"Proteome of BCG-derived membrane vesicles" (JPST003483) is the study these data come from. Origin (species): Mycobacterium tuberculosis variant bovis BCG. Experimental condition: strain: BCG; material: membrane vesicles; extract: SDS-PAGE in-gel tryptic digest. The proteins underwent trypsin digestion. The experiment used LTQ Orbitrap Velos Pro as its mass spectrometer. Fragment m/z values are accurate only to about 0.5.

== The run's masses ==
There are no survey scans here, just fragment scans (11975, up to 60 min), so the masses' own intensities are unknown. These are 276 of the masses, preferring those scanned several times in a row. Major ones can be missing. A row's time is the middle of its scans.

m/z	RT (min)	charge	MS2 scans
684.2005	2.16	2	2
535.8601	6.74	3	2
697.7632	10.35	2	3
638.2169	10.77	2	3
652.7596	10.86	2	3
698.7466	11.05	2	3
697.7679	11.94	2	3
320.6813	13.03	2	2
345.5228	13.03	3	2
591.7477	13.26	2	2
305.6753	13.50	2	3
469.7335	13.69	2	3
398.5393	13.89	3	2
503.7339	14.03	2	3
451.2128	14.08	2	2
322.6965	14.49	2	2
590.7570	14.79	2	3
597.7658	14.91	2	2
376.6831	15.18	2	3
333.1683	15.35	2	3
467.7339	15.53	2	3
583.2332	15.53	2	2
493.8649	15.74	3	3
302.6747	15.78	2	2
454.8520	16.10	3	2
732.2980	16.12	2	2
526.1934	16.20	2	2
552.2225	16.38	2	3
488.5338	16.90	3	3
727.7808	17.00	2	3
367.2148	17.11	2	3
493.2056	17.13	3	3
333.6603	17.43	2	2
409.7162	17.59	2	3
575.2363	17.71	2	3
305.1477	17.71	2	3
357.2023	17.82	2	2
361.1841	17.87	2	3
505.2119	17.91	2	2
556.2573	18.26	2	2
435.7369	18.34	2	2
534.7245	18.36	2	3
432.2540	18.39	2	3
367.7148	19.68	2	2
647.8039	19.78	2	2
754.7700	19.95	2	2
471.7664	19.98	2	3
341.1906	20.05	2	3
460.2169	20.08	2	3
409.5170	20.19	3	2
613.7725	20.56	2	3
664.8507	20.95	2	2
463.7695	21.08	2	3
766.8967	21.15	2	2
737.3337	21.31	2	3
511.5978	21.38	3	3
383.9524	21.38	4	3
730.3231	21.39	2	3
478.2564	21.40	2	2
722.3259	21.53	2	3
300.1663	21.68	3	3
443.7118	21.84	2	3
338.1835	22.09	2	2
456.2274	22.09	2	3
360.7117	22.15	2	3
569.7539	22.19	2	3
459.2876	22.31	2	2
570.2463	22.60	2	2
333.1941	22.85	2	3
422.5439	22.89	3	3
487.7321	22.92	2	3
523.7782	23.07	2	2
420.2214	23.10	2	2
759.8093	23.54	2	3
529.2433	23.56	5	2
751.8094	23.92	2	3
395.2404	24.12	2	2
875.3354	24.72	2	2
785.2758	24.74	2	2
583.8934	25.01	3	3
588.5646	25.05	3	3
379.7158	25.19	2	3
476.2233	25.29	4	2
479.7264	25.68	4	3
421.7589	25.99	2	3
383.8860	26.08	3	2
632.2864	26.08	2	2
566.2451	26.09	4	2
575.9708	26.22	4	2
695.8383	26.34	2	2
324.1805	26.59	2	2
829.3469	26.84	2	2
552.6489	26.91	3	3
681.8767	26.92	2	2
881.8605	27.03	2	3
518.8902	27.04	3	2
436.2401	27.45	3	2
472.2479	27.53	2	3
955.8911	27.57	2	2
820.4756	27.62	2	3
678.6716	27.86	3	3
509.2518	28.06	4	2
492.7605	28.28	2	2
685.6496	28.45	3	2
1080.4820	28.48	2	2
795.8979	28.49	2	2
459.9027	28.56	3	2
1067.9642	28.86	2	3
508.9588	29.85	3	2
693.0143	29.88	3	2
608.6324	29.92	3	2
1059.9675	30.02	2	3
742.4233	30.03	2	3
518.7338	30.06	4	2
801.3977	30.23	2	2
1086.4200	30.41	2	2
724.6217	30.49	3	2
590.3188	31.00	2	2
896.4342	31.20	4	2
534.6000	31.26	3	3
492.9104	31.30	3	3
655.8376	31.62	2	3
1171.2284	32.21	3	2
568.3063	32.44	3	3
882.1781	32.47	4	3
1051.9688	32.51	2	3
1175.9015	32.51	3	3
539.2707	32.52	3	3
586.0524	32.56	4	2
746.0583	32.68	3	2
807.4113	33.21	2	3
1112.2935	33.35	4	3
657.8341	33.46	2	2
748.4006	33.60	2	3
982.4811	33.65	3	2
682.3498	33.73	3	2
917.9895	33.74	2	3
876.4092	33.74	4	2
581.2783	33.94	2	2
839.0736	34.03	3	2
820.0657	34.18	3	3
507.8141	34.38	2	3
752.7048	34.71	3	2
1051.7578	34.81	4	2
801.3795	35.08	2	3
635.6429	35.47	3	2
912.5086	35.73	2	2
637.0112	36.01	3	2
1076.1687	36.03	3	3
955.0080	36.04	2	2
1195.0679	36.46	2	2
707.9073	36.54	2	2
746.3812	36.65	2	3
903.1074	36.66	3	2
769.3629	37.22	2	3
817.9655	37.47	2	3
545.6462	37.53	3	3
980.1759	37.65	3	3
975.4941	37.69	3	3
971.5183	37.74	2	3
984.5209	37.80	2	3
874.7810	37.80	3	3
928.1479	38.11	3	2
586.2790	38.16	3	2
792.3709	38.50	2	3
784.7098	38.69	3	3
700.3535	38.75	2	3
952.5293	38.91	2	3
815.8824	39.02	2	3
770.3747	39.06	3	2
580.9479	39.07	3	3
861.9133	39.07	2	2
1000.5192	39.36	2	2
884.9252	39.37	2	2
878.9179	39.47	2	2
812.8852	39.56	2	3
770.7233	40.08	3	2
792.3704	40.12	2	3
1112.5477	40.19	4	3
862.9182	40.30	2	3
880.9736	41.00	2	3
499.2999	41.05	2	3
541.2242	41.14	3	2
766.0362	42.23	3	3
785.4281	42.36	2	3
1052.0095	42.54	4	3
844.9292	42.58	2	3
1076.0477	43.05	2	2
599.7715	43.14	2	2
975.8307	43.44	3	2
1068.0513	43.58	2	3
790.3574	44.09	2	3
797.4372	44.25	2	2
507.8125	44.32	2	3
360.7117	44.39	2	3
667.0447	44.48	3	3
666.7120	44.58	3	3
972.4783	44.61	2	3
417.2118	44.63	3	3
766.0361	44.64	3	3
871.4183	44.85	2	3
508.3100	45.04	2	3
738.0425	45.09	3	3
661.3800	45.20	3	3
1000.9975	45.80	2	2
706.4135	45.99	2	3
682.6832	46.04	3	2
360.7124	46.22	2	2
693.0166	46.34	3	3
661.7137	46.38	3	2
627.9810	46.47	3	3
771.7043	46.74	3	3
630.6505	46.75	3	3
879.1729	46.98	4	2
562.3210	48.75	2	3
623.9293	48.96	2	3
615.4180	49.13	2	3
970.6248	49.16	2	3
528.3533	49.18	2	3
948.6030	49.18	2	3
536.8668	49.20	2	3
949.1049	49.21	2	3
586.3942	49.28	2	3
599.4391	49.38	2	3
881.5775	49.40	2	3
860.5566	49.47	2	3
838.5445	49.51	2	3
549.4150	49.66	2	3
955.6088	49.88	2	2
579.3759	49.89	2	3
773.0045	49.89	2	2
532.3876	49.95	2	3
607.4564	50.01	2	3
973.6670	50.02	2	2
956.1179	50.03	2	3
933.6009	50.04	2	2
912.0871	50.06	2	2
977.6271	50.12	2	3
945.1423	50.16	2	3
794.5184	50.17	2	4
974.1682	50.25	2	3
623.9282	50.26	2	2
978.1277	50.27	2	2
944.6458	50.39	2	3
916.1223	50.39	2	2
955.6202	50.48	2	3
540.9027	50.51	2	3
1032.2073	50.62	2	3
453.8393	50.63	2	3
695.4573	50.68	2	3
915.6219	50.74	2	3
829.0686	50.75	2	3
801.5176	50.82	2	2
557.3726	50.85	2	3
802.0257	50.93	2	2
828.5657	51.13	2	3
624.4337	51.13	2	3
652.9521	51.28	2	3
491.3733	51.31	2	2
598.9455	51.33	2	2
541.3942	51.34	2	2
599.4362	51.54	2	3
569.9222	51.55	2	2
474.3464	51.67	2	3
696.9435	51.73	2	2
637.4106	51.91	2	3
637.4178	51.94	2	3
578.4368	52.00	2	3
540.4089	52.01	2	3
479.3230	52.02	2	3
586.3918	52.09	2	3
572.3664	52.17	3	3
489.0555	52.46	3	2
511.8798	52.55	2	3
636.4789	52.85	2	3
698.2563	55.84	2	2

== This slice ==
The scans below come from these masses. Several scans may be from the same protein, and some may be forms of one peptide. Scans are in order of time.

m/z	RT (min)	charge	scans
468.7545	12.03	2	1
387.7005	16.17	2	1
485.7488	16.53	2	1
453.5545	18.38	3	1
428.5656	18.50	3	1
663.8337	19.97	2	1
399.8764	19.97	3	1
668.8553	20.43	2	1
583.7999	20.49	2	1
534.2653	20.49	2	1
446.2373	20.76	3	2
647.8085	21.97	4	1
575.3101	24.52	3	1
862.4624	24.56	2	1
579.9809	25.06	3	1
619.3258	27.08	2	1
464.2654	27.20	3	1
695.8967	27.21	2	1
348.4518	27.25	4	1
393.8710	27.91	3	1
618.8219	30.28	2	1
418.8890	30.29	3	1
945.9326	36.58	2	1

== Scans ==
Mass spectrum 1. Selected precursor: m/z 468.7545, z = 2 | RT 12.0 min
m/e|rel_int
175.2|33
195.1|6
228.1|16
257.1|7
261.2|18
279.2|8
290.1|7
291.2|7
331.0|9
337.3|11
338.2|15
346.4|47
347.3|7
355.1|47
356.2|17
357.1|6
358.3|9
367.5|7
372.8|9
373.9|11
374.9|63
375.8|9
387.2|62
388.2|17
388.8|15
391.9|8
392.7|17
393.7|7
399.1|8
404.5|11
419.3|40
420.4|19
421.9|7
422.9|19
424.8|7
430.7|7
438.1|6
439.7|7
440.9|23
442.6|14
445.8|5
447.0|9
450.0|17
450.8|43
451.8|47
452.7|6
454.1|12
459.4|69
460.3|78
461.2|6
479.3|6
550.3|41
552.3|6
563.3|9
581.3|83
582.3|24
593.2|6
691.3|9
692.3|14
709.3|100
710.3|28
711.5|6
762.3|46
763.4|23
Top hit: VKQH(cam)PDR
P(correct): 90%
From: Probable M18 family aminopeptidase 2 (apeB, P9WHT1)
Matched peaks: 175.2 (y1), 290.1 (y2), 387.2 (y3), 581.3 (y4), 291.2 (y4^2), 709.3 (y5), 355.1 (y5^2), 419.3 (y6^2), 228.1 (b2), 356.2 (b3), 550.3 (b4), 762.3 (b6), 563.3 (y4-H2O), 692.3 (y5-NH3), 338.2 (b3-H2O), 459.4 (prec-H2O^2), 357.1 (b3 iso1), 388.2 (y3 iso1), 582.3 (y4 iso1), 710.3 (y5 iso1), 763.4 (b6 iso1)

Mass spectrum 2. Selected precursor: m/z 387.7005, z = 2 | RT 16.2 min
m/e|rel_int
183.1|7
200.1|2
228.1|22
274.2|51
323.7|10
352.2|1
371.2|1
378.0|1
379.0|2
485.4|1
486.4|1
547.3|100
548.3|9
Top hit: AGVPM(ox)QR
P(correct): 98%
From: Probable M18 family aminopeptidase 2 (apeB, P9WHT1) (or a close relative)
Matched peaks: 547.3 (y4), 274.2 (y4^2), 323.7 (y5^2), 228.1 (b3), 200.1 (a3), 548.3 (y4 iso1)

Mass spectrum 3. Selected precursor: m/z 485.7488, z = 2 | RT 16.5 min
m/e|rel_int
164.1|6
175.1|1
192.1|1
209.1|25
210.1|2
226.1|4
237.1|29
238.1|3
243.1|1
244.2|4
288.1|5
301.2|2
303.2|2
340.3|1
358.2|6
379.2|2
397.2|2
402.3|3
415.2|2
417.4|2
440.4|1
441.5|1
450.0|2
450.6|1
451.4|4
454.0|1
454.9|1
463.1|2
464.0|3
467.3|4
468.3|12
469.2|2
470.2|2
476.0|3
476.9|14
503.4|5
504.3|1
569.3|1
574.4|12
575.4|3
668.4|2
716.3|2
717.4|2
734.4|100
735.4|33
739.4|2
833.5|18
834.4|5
Top hit: HVC(cam)ATVAGR
P(correct): 99%
From: Probable M18 family aminopeptidase 2 (apeB, P9WHT1)
Matched peaks: 175.1 (y1), 402.3 (y4), 503.4 (y5), 574.4 (y6), 734.4 (y7), 833.5 (y8), 417.4 (y8^2), 237.1 (b2), 397.2 (b3), 468.3 (b4), 569.3 (b5), 668.4 (b6), 739.4 (b7), 209.1 (a2), 476.9 (prec-H2O^2), 469.2 (b4 iso1), 504.3 (y5 iso1), 575.4 (y6 iso1), 735.4 (y7 iso1), 834.4 (y8 iso1)

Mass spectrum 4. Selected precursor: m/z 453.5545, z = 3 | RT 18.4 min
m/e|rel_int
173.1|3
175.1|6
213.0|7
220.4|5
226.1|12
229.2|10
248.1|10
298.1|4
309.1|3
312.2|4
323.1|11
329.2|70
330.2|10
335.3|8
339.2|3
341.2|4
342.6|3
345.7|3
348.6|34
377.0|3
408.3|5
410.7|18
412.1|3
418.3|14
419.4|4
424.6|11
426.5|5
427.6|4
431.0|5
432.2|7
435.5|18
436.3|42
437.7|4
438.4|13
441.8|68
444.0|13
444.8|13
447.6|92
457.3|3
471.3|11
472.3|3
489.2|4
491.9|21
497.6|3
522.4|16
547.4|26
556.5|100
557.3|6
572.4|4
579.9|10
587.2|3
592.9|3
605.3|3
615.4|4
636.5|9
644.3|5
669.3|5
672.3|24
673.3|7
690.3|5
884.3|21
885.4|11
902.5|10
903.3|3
Top hit: EADRW(diox)PDKPGR
P(correct): 90%
From: Probable M18 family aminopeptidase 2 (apeB, P9WHT1)
Matched peaks: 175.1 (y1), 329.2 (y3), 457.3 (y4), 229.2 (y4^2), 572.4 (y5), 669.3 (y6), 335.3 (y6^2), 522.4 (y8^2), 348.6 (y8^3), 579.9 (y9^2), 615.4 (y10^2), 410.7 (y10^3), 690.3 (b5), 345.7 (b5^2), 902.5 (b7), 592.9 (b10^2), 312.2 (y3-NH3), 298.1 (b3-H2O), 672.3 (b5-H2O), 884.3 (b7-H2O), 173.1 (a2), 447.6 (prec-H2O^3), 673.3 (b5-H2O iso1), 885.4 (b7-H2O iso1), 903.3 (b7 iso1)

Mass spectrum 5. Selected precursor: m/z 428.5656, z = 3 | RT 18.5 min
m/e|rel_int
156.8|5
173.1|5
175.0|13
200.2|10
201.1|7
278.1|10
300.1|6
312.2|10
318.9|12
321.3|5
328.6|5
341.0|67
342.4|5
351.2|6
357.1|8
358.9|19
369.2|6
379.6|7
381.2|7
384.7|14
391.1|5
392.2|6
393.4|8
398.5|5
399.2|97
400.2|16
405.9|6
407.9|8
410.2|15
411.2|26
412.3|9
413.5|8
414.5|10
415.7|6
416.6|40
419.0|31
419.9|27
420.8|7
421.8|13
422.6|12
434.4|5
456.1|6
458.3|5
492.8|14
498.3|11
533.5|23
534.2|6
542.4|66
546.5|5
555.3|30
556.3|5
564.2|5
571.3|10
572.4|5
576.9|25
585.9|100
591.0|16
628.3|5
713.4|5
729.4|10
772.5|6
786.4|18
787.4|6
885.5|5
Top hit: LSVRDGTGVSHR
P(correct): 99%
From: Probable M18 family aminopeptidase 2 (apeB, P9WHT1)
Matched peaks: 175.0 (y1), 312.2 (y2), 399.2 (y3), 200.2 (y3^2), 498.3 (y4), 555.3 (y5), 713.4 (y7), 357.1 (y7^2), 492.8 (y9^2), 542.4 (y10^2), 585.9 (y11^2), 300.1 (b3), 571.3 (b5), 628.3 (b6), 729.4 (b7), 786.4 (b8), 885.5 (b9), 381.2 (y3-H2O), 576.9 (y11-H2O^2), 384.7 (b8-H2O^2), 173.1 (a2), 400.2 (y3 iso1), 556.3 (y5 iso1), 787.4 (b8 iso1)

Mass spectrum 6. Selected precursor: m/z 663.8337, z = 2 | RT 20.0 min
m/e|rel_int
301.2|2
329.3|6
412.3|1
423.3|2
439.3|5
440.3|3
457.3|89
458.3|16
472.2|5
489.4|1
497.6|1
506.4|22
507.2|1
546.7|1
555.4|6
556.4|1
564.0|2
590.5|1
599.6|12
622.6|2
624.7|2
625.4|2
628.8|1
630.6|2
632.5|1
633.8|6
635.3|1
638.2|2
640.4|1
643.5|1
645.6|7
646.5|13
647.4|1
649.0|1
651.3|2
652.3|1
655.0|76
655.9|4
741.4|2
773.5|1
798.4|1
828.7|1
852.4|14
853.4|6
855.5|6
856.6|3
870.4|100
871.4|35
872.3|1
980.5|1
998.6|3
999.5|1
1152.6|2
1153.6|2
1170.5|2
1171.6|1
Against scan 4, this peptide measures about 31.99 Da lighter. The peaks in common include scan 4's y3 and y4. Moved by the same mass, divided by the ion's charge: scan 4's b7 to 870.4, y8^2 to 506.4, y10^2 to 599.6.
Top hit: EADRWPDKPGR
P(correct): 99%
From: Probable M18 family aminopeptidase 2 (apeB, P9WHT1)
Matched peaks: 329.3 (y3), 457.3 (y4), 855.5 (y7), 506.4 (y8^2), 599.6 (y10^2), 472.2 (b4), 870.4 (b7), 998.6 (b8), 1152.6 (b10), 439.3 (y4-H2O), 651.3 (y6-H2O), 852.4 (b7-H2O), 655.0 (prec-H2O^2), 458.3 (y4 iso1), 856.6 (y7 iso1), 871.4 (b7 iso1), 999.5 (b8 iso1), 1153.6 (b10 iso1)

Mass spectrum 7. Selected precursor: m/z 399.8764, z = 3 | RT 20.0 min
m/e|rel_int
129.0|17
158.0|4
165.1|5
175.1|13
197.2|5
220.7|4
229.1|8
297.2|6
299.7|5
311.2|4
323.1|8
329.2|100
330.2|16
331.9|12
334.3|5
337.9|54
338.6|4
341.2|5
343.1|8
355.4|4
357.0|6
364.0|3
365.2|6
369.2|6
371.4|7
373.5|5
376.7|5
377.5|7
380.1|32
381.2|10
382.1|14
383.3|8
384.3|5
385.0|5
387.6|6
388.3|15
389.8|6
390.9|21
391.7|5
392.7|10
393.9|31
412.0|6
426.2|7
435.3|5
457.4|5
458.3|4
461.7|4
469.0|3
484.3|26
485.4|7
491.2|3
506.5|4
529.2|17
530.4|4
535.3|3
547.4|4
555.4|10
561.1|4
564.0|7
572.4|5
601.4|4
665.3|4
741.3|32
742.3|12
Against scan 6, the neutral mass is about 129.05 Da lighter. Shared peaks include that scan's y3. Shifted by that mass: that scan's b4 to 343.1 (b3 here), b7 to 741.3 (b6 here).
Top hit: ADRWPDKPGR
P(correct): 99%
From: Probable M18 family aminopeptidase 2 (apeB, P9WHT1)
Matched peaks: 175.1 (y1), 329.2 (y3), 229.1 (y4^2), 337.9 (y8^3), 343.1 (b3), 529.2 (b4), 741.3 (b6), 158.0 (y1-NH3), 393.9 (prec-H2O^3), 530.4 (b4 iso1), 742.3 (b6 iso1)

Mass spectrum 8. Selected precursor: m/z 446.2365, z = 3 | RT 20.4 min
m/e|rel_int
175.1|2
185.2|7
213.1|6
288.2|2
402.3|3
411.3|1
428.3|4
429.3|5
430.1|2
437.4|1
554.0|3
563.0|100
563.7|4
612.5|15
Top hit: IVGAH(cam)TDSPNLR
P(correct): 25%
Alternatives: IVGAHTD(cam)SPNLR, 5%
Too few site-determining ions to place the modification firmly.
From: Probable M18 family aminopeptidase 2 (apeB, P9WHT1), if the peptide is right
Matched peaks, assuming the first: 175.1 (y1), 288.2 (y2), 402.3 (y3), 563.0 (y10^2), 612.5 (y11^2), 213.1 (b2), 554.0 (y10-H2O^2), 185.2 (a2)

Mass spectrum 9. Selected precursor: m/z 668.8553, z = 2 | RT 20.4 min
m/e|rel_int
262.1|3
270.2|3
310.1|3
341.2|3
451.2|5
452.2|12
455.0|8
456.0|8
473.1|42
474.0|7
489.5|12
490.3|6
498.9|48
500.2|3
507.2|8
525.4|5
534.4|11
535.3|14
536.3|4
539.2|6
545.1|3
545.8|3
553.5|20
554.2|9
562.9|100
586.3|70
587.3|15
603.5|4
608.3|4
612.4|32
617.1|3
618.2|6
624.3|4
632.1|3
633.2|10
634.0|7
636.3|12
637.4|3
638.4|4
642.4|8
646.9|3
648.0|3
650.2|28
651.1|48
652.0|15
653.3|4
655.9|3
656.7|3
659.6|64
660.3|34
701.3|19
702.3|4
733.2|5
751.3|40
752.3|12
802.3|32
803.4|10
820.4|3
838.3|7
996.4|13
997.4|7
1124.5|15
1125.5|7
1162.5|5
Top hit: IVGAH(cam)TDSPNLR
P(correct): 90%
From: Probable M18 family aminopeptidase 2 (apeB, P9WHT1)
Matched peaks: 586.3 (y5), 701.3 (y6), 802.3 (y7), 996.4 (y8), 498.9 (y8^2), 534.4 (y9^2), 1124.5 (y10), 562.9 (y10^2), 612.4 (y11^2), 341.2 (b4), 535.3 (b5), 636.3 (b6), 751.3 (b7), 838.3 (b8), 1162.5 (b11), 733.2 (b7-H2O), 820.4 (b8-H2O), 507.2 (a5), 608.3 (a6), 659.6 (prec-H2O^2), 536.3 (b5 iso1), 587.3 (y5 iso1), 637.4 (b6 iso1), 702.3 (y6 iso1), 752.3 (b7 iso1), 803.4 (y7 iso1), 997.4 (y8 iso1), 1125.5 (y10 iso1)

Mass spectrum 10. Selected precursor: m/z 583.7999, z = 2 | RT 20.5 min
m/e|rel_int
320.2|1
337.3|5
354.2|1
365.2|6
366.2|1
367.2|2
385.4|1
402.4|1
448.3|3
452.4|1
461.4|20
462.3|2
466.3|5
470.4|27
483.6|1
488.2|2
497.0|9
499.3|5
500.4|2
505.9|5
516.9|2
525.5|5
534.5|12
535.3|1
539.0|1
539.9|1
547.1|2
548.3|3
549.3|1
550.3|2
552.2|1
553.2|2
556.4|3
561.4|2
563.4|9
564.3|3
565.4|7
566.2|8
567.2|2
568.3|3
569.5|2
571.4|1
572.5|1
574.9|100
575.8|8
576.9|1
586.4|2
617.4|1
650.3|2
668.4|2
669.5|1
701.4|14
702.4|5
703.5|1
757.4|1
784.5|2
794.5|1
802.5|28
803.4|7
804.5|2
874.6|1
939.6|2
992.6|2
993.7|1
Relative to scan 9, this peptide measures about 170.11 Da lighter. Recurring here: that scan's y6 and y7. Moved by the same mass: scan 9's b5 to 365.2 (b4 here), b6 to 466.3 (b5 here), b8 to 668.4 (b7 here).
Top hit: VGAHTDSPNLR
P(correct): 99%
From: Probable M18 family aminopeptidase 2 (apeB, P9WHT1)
Matched peaks: 499.3 (y4), 701.4 (y6), 802.5 (y7), 470.4 (y8^2), 505.9 (y9^2), 534.5 (y10^2), 365.2 (b4), 466.3 (b5), 668.4 (b7), 568.3 (y5-H2O), 461.4 (y8-H2O^2), 448.3 (b5-H2O), 563.4 (b6-H2O), 337.3 (a4), 497.0 (b10^2 or y9-H2O^2), 574.9 (prec-H2O^2), 366.2 (b4 iso1), 500.4 (y4 iso1), 564.3 (b6-H2O iso1), 669.5 (b7 iso1), 702.4 (y6 iso1), 803.4 (y7 iso1)

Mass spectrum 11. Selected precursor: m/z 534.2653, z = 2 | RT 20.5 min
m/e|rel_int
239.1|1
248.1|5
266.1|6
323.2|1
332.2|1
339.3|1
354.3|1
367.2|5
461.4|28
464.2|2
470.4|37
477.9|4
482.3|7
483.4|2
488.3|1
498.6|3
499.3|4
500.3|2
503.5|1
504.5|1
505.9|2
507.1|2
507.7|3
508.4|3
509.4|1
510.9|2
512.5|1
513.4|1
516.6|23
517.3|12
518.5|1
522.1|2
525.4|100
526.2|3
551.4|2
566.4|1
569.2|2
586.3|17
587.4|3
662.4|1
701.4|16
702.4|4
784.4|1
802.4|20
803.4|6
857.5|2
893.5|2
Against scan 10, the neutral mass is about 99.07 Da lighter. Recurring here: scan 10's y4, y6, y7 and y8^2. Moved by the same mass: scan 10's b4 to 266.1 (b3 here), b5 to 367.2 (b4 here), b7 to 569.2 (b6 here).
Top hit: GAHTDSPNLR
P(correct): 99%
From: Probable M18 family aminopeptidase 2 (apeB, P9WHT1)
Matched peaks: 499.3 (y4), 586.3 (y5), 701.4 (y6), 802.4 (y7), 470.4 (y8^2), 266.1 (b3), 367.2 (b4), 569.2 (b6), 461.4 (y8-H2O^2), 248.1 (b3-H2O), 464.2 (b5-H2O), 525.4 (prec-H2O^2), 587.4 (y5 iso1), 702.4 (y6 iso1), 803.4 (y7 iso1)

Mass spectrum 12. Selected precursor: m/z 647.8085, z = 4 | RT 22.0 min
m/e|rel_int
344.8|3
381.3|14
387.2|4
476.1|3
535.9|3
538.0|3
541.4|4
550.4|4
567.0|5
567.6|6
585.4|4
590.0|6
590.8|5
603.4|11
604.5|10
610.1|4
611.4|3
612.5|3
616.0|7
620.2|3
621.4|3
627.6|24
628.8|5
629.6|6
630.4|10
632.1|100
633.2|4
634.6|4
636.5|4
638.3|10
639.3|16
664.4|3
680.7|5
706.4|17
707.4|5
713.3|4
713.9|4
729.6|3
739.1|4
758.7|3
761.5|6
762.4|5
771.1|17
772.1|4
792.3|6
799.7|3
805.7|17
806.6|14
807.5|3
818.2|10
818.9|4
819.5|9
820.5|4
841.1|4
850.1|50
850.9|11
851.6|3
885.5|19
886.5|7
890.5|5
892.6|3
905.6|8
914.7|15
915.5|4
Top hit: RLTTSM(ox)LASADM(ox)AHATHPNYPDR
P(correct): 99%
From: Probable M18 family aminopeptidase 2 (apeB, P9WHT1)
Matched peaks: 387.2 (y3), 550.4 (y4), 664.4 (y5), 761.5 (y6), 381.3 (y6^2), 771.1 (y13^2), 850.1 (y15^2), 885.5 (y16^2), 706.4 (b6), 819.5 (b7), 890.5 (b8), 914.7 (b17^2), 905.6 (b17-H2O^2), 805.7 (b22^3 or y22-H2O^3), 707.4 (b6 iso1), 820.5 (b7 iso1)

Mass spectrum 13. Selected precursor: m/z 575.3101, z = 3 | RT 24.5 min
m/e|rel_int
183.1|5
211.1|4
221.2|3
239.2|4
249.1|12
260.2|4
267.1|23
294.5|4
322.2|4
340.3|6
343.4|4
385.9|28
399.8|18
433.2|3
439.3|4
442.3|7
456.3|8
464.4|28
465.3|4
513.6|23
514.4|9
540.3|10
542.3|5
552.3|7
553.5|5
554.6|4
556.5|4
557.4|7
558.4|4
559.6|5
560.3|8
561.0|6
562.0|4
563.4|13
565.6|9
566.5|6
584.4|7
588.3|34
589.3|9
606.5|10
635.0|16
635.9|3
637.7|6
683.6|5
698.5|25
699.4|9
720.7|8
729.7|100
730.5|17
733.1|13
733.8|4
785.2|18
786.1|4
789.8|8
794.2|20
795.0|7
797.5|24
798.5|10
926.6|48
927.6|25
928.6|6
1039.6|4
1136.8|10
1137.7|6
Top hit: HEPSHPIEVNAGPVLK
P(correct): 99%
From: Probable M18 family aminopeptidase 2 (apeB, P9WHT1)
Matched peaks: 260.2 (y2), 456.3 (y4), 584.4 (y6), 698.5 (y7), 797.5 (y8), 926.6 (y9), 1039.6 (y10), 1136.8 (y11), 729.7 (y14^2), 794.2 (y15^2), 267.1 (b2), 588.3 (b5), 606.5 (b11^2), 635.0 (b12^2), 683.6 (b13^2), 733.1 (b14^2), 439.3 (y4-NH3), 249.1 (b2-H2O), 433.2 (b4-H2O), 239.2 (a2), 513.6 (y5 or b9^2), 589.3 (b5 iso1), 699.4 (y7 iso1), 1137.7 (y11 iso1)

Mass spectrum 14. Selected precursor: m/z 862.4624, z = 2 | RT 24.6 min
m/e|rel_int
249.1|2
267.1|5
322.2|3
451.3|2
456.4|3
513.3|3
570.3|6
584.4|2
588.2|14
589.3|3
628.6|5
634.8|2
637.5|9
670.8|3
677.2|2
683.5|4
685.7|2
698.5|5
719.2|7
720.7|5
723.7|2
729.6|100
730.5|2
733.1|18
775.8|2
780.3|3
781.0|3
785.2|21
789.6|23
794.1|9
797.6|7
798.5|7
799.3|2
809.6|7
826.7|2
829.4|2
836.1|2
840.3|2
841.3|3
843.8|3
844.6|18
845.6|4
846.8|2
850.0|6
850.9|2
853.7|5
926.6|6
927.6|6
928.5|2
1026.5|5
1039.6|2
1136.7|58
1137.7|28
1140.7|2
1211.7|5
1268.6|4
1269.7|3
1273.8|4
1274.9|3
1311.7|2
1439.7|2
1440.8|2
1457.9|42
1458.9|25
The same neutral mass as scan 13, in a different charge state and at about the same time. Shared peaks include that scan's y6, y7, y8, y9, y10, y11, y14^2 and y15^2.
Top hit: HEPSHPIEVNAGPVLK
P(correct): 99%
From: Probable M18 family aminopeptidase 2 (apeB, P9WHT1)
Matched peaks: 456.4 (y4), 513.3 (y5), 584.4 (y6), 698.5 (y7), 797.6 (y8), 926.6 (y9), 1039.6 (y10), 1136.7 (y11), 1273.8 (y12), 637.5 (y12^2), 1457.9 (y14), 729.6 (y14^2), 794.1 (y15^2), 267.1 (b2), 451.3 (b4), 588.2 (b5), 798.5 (b7), 927.6 (b8), 1026.5 (b9), 1140.7 (b10), 1211.7 (b11), 1268.6 (b12), 733.1 (b14^2), 789.6 (b15^2), 1439.7 (y14-H2O), 1440.8 (y14-NH3), 785.2 (y15-H2O^2), 249.1 (b2-H2O), 570.3 (b5-H2O), 853.7 (prec-H2O^2), 589.3 (b5 iso1), 928.5 (b8 iso1), 1137.7 (y11 iso1), 1269.7 (b12 iso1), 1274.9 (y12 iso1), 1458.9 (y14 iso1)

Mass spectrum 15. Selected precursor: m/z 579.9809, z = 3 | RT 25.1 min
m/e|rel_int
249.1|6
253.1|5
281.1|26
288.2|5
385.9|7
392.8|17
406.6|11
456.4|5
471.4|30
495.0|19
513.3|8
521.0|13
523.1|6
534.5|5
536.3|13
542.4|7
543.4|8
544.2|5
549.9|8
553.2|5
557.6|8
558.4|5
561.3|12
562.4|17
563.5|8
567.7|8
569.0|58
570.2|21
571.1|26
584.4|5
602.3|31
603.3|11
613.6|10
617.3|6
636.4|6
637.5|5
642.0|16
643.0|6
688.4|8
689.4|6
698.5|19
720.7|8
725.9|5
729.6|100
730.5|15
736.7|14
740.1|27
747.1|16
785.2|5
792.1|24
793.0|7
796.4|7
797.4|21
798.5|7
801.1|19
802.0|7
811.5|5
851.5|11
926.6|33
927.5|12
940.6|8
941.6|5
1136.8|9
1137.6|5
Against scan 14, this peptide measures about 14.01 Da heavier. The peaks in common include scan 14's y4, y5, y6, y7, y8, y9, y11 and y14^2. Shifted by that mass, divided by the ion's charge: scan 14's b2 to 281.1, b5 to 602.3, b14^2 to 740.1, b15^2 to 796.4, y15^2 to 801.1.
Top hit: HE(me)PSHPIEVNAGPVLK
P(correct): 90%
From: Probable M18 family aminopeptidase 2 (apeB, P9WHT1)
Matched peaks: 456.4 (y4), 513.3 (y5), 584.4 (y6), 698.5 (y7), 797.4 (y8), 926.6 (y9), 1136.8 (y11), 569.0 (y11^2), 729.6 (y14^2), 801.1 (y15^2), 281.1 (b2), 602.3 (b5), 406.6 (b7^2), 471.4 (b8^2), 521.0 (b9^2), 613.6 (b11^2), 642.0 (b12^2), 740.1 (b14^2), 796.4 (b15^2), 792.1 (y15-H2O^2), 253.1 (a2), 603.3 (b5 iso1), 798.5 (y8 iso1), 927.5 (y9 iso1), 1137.6 (y11 iso1)

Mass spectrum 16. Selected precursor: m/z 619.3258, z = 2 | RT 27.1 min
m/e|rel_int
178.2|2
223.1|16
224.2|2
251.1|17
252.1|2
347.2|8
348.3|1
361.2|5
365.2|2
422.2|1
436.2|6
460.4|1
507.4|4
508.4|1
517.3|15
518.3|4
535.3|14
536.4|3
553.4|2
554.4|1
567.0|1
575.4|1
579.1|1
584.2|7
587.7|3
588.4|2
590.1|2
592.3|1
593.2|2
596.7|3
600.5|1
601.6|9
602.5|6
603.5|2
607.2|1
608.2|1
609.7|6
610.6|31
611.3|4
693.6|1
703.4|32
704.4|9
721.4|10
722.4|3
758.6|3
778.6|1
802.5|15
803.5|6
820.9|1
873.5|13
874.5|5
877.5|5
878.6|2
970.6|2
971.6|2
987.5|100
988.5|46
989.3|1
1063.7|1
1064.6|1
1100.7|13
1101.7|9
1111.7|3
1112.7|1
Top hit: HINAVWGVGER
P(correct): 99%
From: Probable M18 family aminopeptidase 2 (apeB, P9WHT1)
Matched peaks: 361.2 (y3), 517.3 (y5), 703.4 (y6), 802.5 (y7), 873.5 (y8), 987.5 (y9), 1100.7 (y10), 251.1 (b2), 365.2 (b3), 436.2 (b4), 535.3 (b5), 721.4 (b6), 877.5 (b8), 970.6 (y9-NH3), 347.2 (b3-H2O), 223.1 (a2), 507.4 (a5), 610.6 (prec-H2O^2), 536.4 (b5 iso1), 722.4 (b6 iso1), 803.5 (y7 iso1), 874.5 (y8 iso1), 878.6 (b8 iso1), 971.6 (y9-NH3 iso1), 988.5 (y9 iso1), 1101.7 (y10 iso1)

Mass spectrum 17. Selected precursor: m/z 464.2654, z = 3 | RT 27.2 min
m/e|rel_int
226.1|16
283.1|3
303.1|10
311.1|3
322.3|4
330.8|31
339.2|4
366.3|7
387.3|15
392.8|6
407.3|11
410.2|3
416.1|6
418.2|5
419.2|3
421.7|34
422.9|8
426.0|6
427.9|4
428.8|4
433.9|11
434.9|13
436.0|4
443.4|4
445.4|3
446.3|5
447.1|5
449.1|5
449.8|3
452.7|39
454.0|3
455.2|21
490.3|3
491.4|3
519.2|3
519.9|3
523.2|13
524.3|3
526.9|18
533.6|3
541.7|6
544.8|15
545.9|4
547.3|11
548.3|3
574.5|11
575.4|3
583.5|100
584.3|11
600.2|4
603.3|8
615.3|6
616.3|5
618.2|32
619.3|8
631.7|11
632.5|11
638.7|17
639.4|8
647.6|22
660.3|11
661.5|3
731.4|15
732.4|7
Top hit: PQLAIHLAEDRK
P(correct): 99%
From: Probable M18 family aminopeptidase 2 (apeB, P9WHT1)
Matched peaks: 303.1 (y2), 418.2 (y3), 547.3 (y4), 618.2 (y5), 731.4 (y6), 434.9 (y7^2), 526.9 (y9^2), 583.5 (y10^2), 647.6 (y11^2), 226.1 (b2), 339.2 (b3), 410.2 (b4), 523.2 (b5), 660.3 (b6), 330.8 (b6^2), 387.3 (b7^2), 544.8 (b10^2), 574.5 (y10-H2O^2), 524.3 (b5 iso1), 548.3 (y4 iso1), 619.3 (y5 iso1), 661.5 (b6 iso1), 732.4 (y6 iso1)

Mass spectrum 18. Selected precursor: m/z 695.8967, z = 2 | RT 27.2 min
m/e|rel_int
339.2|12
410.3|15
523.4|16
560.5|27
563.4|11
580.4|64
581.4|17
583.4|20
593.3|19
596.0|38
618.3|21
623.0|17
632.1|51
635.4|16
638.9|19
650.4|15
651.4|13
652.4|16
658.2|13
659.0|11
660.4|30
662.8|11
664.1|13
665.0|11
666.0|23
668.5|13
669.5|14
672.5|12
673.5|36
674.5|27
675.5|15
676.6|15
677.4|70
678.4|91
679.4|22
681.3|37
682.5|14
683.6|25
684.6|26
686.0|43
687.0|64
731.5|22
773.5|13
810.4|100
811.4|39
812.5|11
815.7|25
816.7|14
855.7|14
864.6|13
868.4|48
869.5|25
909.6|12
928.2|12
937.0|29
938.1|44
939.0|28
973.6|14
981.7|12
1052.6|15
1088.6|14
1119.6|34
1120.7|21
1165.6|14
The same neutral mass as scan 17, at another charge and at about the same time. The peaks in common include that scan's b3, b4, b5, b6, y5, y6 and y10^2.
Top hit: PQLAIHLAEDRK
P(correct): 99%
From: Probable M18 family aminopeptidase 2 (apeB, P9WHT1)
Matched peaks: 618.3 (y5), 731.5 (y6), 868.4 (y7), 981.7 (y8), 1052.6 (y9), 1165.6 (y10), 583.4 (y10^2), 339.2 (b3), 410.3 (b4), 523.4 (b5), 660.4 (b6), 773.5 (b7), 973.6 (b9), 1088.6 (b10), 687.0 (prec-H2O^2), 869.5 (y7 iso1)

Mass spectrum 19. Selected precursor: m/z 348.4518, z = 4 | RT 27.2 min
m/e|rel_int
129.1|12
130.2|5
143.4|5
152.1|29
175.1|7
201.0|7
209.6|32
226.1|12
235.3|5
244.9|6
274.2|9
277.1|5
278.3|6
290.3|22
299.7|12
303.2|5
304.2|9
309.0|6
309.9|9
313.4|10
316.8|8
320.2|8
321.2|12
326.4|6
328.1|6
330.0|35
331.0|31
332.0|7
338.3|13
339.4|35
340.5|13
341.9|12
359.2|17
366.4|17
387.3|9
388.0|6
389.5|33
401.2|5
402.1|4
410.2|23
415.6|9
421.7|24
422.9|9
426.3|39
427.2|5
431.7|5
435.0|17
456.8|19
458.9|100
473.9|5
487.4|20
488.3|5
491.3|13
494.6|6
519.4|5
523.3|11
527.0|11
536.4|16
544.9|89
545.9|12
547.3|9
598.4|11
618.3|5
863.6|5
The same neutral mass as scan 18, in a different charge state and at about the same time. Recurring here: scan 18's b3, b4, b5 and y5.
Top hit: PQLAIHLAEDRK
P(correct): 99%
From: Probable M18 family aminopeptidase 2 (apeB, P9WHT1)
Matched peaks: 303.2 (y2), 209.6 (y3^2), 547.3 (y4), 274.2 (y4^2), 618.3 (y5), 309.9 (y5^2), 366.4 (y6^2), 435.0 (y7^2), 290.3 (y7^3), 491.3 (y8^2), 527.0 (y9^2), 389.5 (y10^3), 226.1 (b2), 339.4 (b3), 410.2 (b4), 523.3 (b5), 387.3 (b7^2), 487.4 (b9^2), 544.9 (b10^2), 129.1 (y1-H2O), 401.2 (y3-NH3), 321.2 (b3-H2O)

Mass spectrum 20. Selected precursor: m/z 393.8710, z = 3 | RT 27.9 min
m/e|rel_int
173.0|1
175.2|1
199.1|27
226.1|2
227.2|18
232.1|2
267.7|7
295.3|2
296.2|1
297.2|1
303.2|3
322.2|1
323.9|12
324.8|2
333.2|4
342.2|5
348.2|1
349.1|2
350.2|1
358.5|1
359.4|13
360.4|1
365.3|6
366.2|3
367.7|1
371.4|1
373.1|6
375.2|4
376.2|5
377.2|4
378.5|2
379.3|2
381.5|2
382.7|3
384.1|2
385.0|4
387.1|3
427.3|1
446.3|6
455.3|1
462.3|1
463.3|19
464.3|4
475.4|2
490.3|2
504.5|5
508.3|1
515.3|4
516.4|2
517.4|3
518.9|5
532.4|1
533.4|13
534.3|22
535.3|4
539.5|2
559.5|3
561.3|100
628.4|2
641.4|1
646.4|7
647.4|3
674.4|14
Top hit: TAAAFALAC(cam)QR
P(correct): 99%
From: Probable M18 family aminopeptidase 2 (apeB, P9WHT1)
Matched peaks: 303.2 (y2), 463.3 (y3), 534.3 (y4), 504.5 (y9^2), 533.4 (b6), 646.4 (b7), 323.9 (b7^2), 359.4 (b8^2), 227.2 (b3-NH3), 464.3 (y3 iso1), 535.3 (y4 iso1)

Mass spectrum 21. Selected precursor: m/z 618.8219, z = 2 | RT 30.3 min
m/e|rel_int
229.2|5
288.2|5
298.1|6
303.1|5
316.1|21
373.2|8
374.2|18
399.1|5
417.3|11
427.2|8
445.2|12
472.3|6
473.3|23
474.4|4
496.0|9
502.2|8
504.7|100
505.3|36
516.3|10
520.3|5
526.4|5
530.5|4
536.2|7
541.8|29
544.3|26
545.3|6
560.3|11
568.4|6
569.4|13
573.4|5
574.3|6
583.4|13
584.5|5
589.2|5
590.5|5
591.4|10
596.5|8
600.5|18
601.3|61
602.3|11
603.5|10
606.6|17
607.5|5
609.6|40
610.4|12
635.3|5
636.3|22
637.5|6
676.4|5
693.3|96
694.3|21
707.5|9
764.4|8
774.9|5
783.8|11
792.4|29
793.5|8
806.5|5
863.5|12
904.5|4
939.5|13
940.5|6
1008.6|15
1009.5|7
Top hit: VES(-h2o)FVGYVAQR
P(correct): 85%
From: Probable M18 family aminopeptidase 2 (apeB, P9WHT1)
Matched peaks: 303.1 (y2), 374.2 (y3), 473.3 (y4), 636.3 (y5), 693.3 (y6), 792.4 (y7), 939.5 (y8), 1008.6 (y9), 504.7 (y9^2), 569.4 (y10^2), 229.2 (b2), 298.1 (b3), 445.2 (b4), 544.3 (b5), 601.3 (b6), 764.4 (b7), 863.5 (b8), 676.4 (y6-NH3), 427.2 (b4-H2O), 526.4 (b5-H2O), 573.4 (a6), 609.6 (prec-H2O^2), 474.4 (y4 iso1), 545.3 (b5 iso1), 602.3 (b6 iso1), 637.5 (y5 iso1), 694.3 (y6 iso1), 793.5 (y7 iso1), 940.5 (y8 iso1), 1009.5 (y9 iso1)

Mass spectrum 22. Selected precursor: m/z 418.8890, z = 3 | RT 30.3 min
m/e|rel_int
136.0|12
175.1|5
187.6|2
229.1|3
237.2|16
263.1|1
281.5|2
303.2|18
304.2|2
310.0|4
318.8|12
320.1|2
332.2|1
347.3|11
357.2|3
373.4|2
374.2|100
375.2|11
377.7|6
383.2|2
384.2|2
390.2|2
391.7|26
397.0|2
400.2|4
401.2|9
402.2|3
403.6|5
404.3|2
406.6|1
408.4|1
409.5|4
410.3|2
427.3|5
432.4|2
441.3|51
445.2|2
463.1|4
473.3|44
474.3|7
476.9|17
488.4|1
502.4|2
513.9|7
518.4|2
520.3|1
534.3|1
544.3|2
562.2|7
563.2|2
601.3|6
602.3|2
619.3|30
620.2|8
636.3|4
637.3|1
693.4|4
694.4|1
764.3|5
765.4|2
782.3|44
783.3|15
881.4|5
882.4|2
Relative to scan 21, the neutral mass is about 18.02 Da heavier. Recurring here: that scan's b2, y2, y3, y4, y5 and y6. Moved by the same mass: that scan's b4 to 463.1, b5 to 562.2, b6 to 619.3, b7 to 782.3, b8 to 881.4.
Top hit: VESFVGYVAQR
P(correct): 99%
From: Probable M18 family aminopeptidase 2 (apeB, P9WHT1)
Matched peaks: 175.1 (y1), 303.2 (y2), 374.2 (y3), 187.6 (y3^2), 473.3 (y4), 237.2 (y4^2), 636.3 (y5), 318.8 (y5^2), 693.4 (y6), 347.3 (y6^2), 513.9 (y9^2), 229.1 (b2), 463.1 (b4), 562.2 (b5), 619.3 (b6), 782.3 (b7), 391.7 (b7^2), 881.4 (b8), 441.3 (b8^2), 476.9 (b9^2), 357.2 (y3-NH3), 601.3 (b6-H2O), 764.3 (b7-H2O), 136.0 (immonium Y), 375.2 (y3 iso1), 474.3 (y4 iso1), 563.2 (b5 iso1), 602.3 (b6-H2O iso1), 620.2 (b6 iso1), 637.3 (y5 iso1), 694.4 (y6 iso1), 765.4 (b7-H2O iso1), 783.3 (b7 iso1), 882.4 (b8 iso1)

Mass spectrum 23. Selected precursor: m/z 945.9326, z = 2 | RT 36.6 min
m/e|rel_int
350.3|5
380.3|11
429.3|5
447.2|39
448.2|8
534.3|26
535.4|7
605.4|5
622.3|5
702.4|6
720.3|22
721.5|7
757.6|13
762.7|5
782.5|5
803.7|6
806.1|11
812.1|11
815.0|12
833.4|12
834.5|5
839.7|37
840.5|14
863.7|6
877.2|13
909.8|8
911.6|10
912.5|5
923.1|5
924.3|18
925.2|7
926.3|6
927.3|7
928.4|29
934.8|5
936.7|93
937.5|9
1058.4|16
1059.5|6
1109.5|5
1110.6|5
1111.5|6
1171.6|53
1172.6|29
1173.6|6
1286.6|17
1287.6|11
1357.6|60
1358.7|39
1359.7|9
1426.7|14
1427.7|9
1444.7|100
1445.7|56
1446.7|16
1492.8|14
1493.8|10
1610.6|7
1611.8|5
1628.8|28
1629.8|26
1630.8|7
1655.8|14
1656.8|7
Top hit: AATAHGLC(cam)EFIDASPSPF
P(correct): 99%
From: Probable M18 family aminopeptidase 2 (apeB, P9WHT1)
Matched peaks: 350.3 (y3), 447.2 (y4), 534.3 (y5), 605.4 (y6), 720.3 (y7), 833.4 (y8), 1109.5 (y10), 622.3 (b7), 782.5 (b8), 1058.4 (b10), 1171.6 (b11), 1286.6 (b12), 1357.6 (b13), 1444.7 (b14), 1628.8 (b16), 815.0 (b16^2), 429.3 (y4-H2O), 702.4 (y7-H2O), 1426.7 (b14-H2O), 1610.6 (b16-H2O), 806.1 (b16-H2O^2), 936.7 (prec-H2O^2), 448.2 (y4 iso1), 535.4 (y5 iso1), 721.5 (y7 iso1), 834.5 (y8 iso1), 1059.5 (b10 iso1), 1172.6 (b11 iso1), 1287.6 (b12 iso1), 1358.7 (b13 iso1), 1427.7 (b14-H2O iso1), 1445.7 (b14 iso1)

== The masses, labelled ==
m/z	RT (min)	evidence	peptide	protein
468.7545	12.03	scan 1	VKQH(cam)PDR	apeB
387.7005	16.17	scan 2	AGVPM(ox)QR	apeB (or a close relative)
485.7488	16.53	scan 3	HVC(cam)ATVAGR	apeB
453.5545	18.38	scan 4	EADRW(diox)PDKPGR	apeB
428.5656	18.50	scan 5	LSVRDGTGVSHR	apeB
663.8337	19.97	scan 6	EADRWPDKPGR	apeB
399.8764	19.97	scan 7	ADRWPDKPGR	apeB
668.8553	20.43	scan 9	IVGAH(cam)TDSPNLR	apeB
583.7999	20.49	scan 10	VGAHTDSPNLR	apeB
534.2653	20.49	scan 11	GAHTDSPNLR	apeB
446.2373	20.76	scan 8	IVGAH(cam)TDSPNLR (only a guess)	apeB, if the peptide is right
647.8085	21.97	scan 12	RLTTSM(ox)LASADM(ox)AHATHPNYPDR	apeB
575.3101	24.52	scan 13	HEPSHPIEVNAGPVLK	apeB
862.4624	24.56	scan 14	HEPSHPIEVNAGPVLK	apeB
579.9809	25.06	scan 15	HE(me)PSHPIEVNAGPVLK	apeB
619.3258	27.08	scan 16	HINAVWGVGER	apeB
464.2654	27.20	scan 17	PQLAIHLAEDRK	apeB
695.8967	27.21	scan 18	PQLAIHLAEDRK	apeB
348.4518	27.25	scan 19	PQLAIHLAEDRK	apeB
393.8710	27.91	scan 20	TAAAFALAC(cam)QR	apeB
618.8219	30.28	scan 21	VES(-h2o)FVGYVAQR	apeB
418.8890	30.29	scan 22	VESFVGYVAQR	apeB
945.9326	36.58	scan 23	AATAHGLC(cam)EFIDASPSPF	apeB

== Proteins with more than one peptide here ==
- Scans 1, 2, 3, 4, 5, 6, 7, 9, 10, 11, 12, 13, 14, 15, 16, 17, 18, 19, 20, 21, 22 and 23: 16 peptides of Probable M18 family aminopeptidase 2 (apeB, P9WHT1). These scans cover residues 2-28, 39-49, 75-93, 125-136, 148-159, 168-189, 300-338 and 351-368 of its 433 residues. 1 of the peptides could also come from a close relative. Scan 8 may belong here too.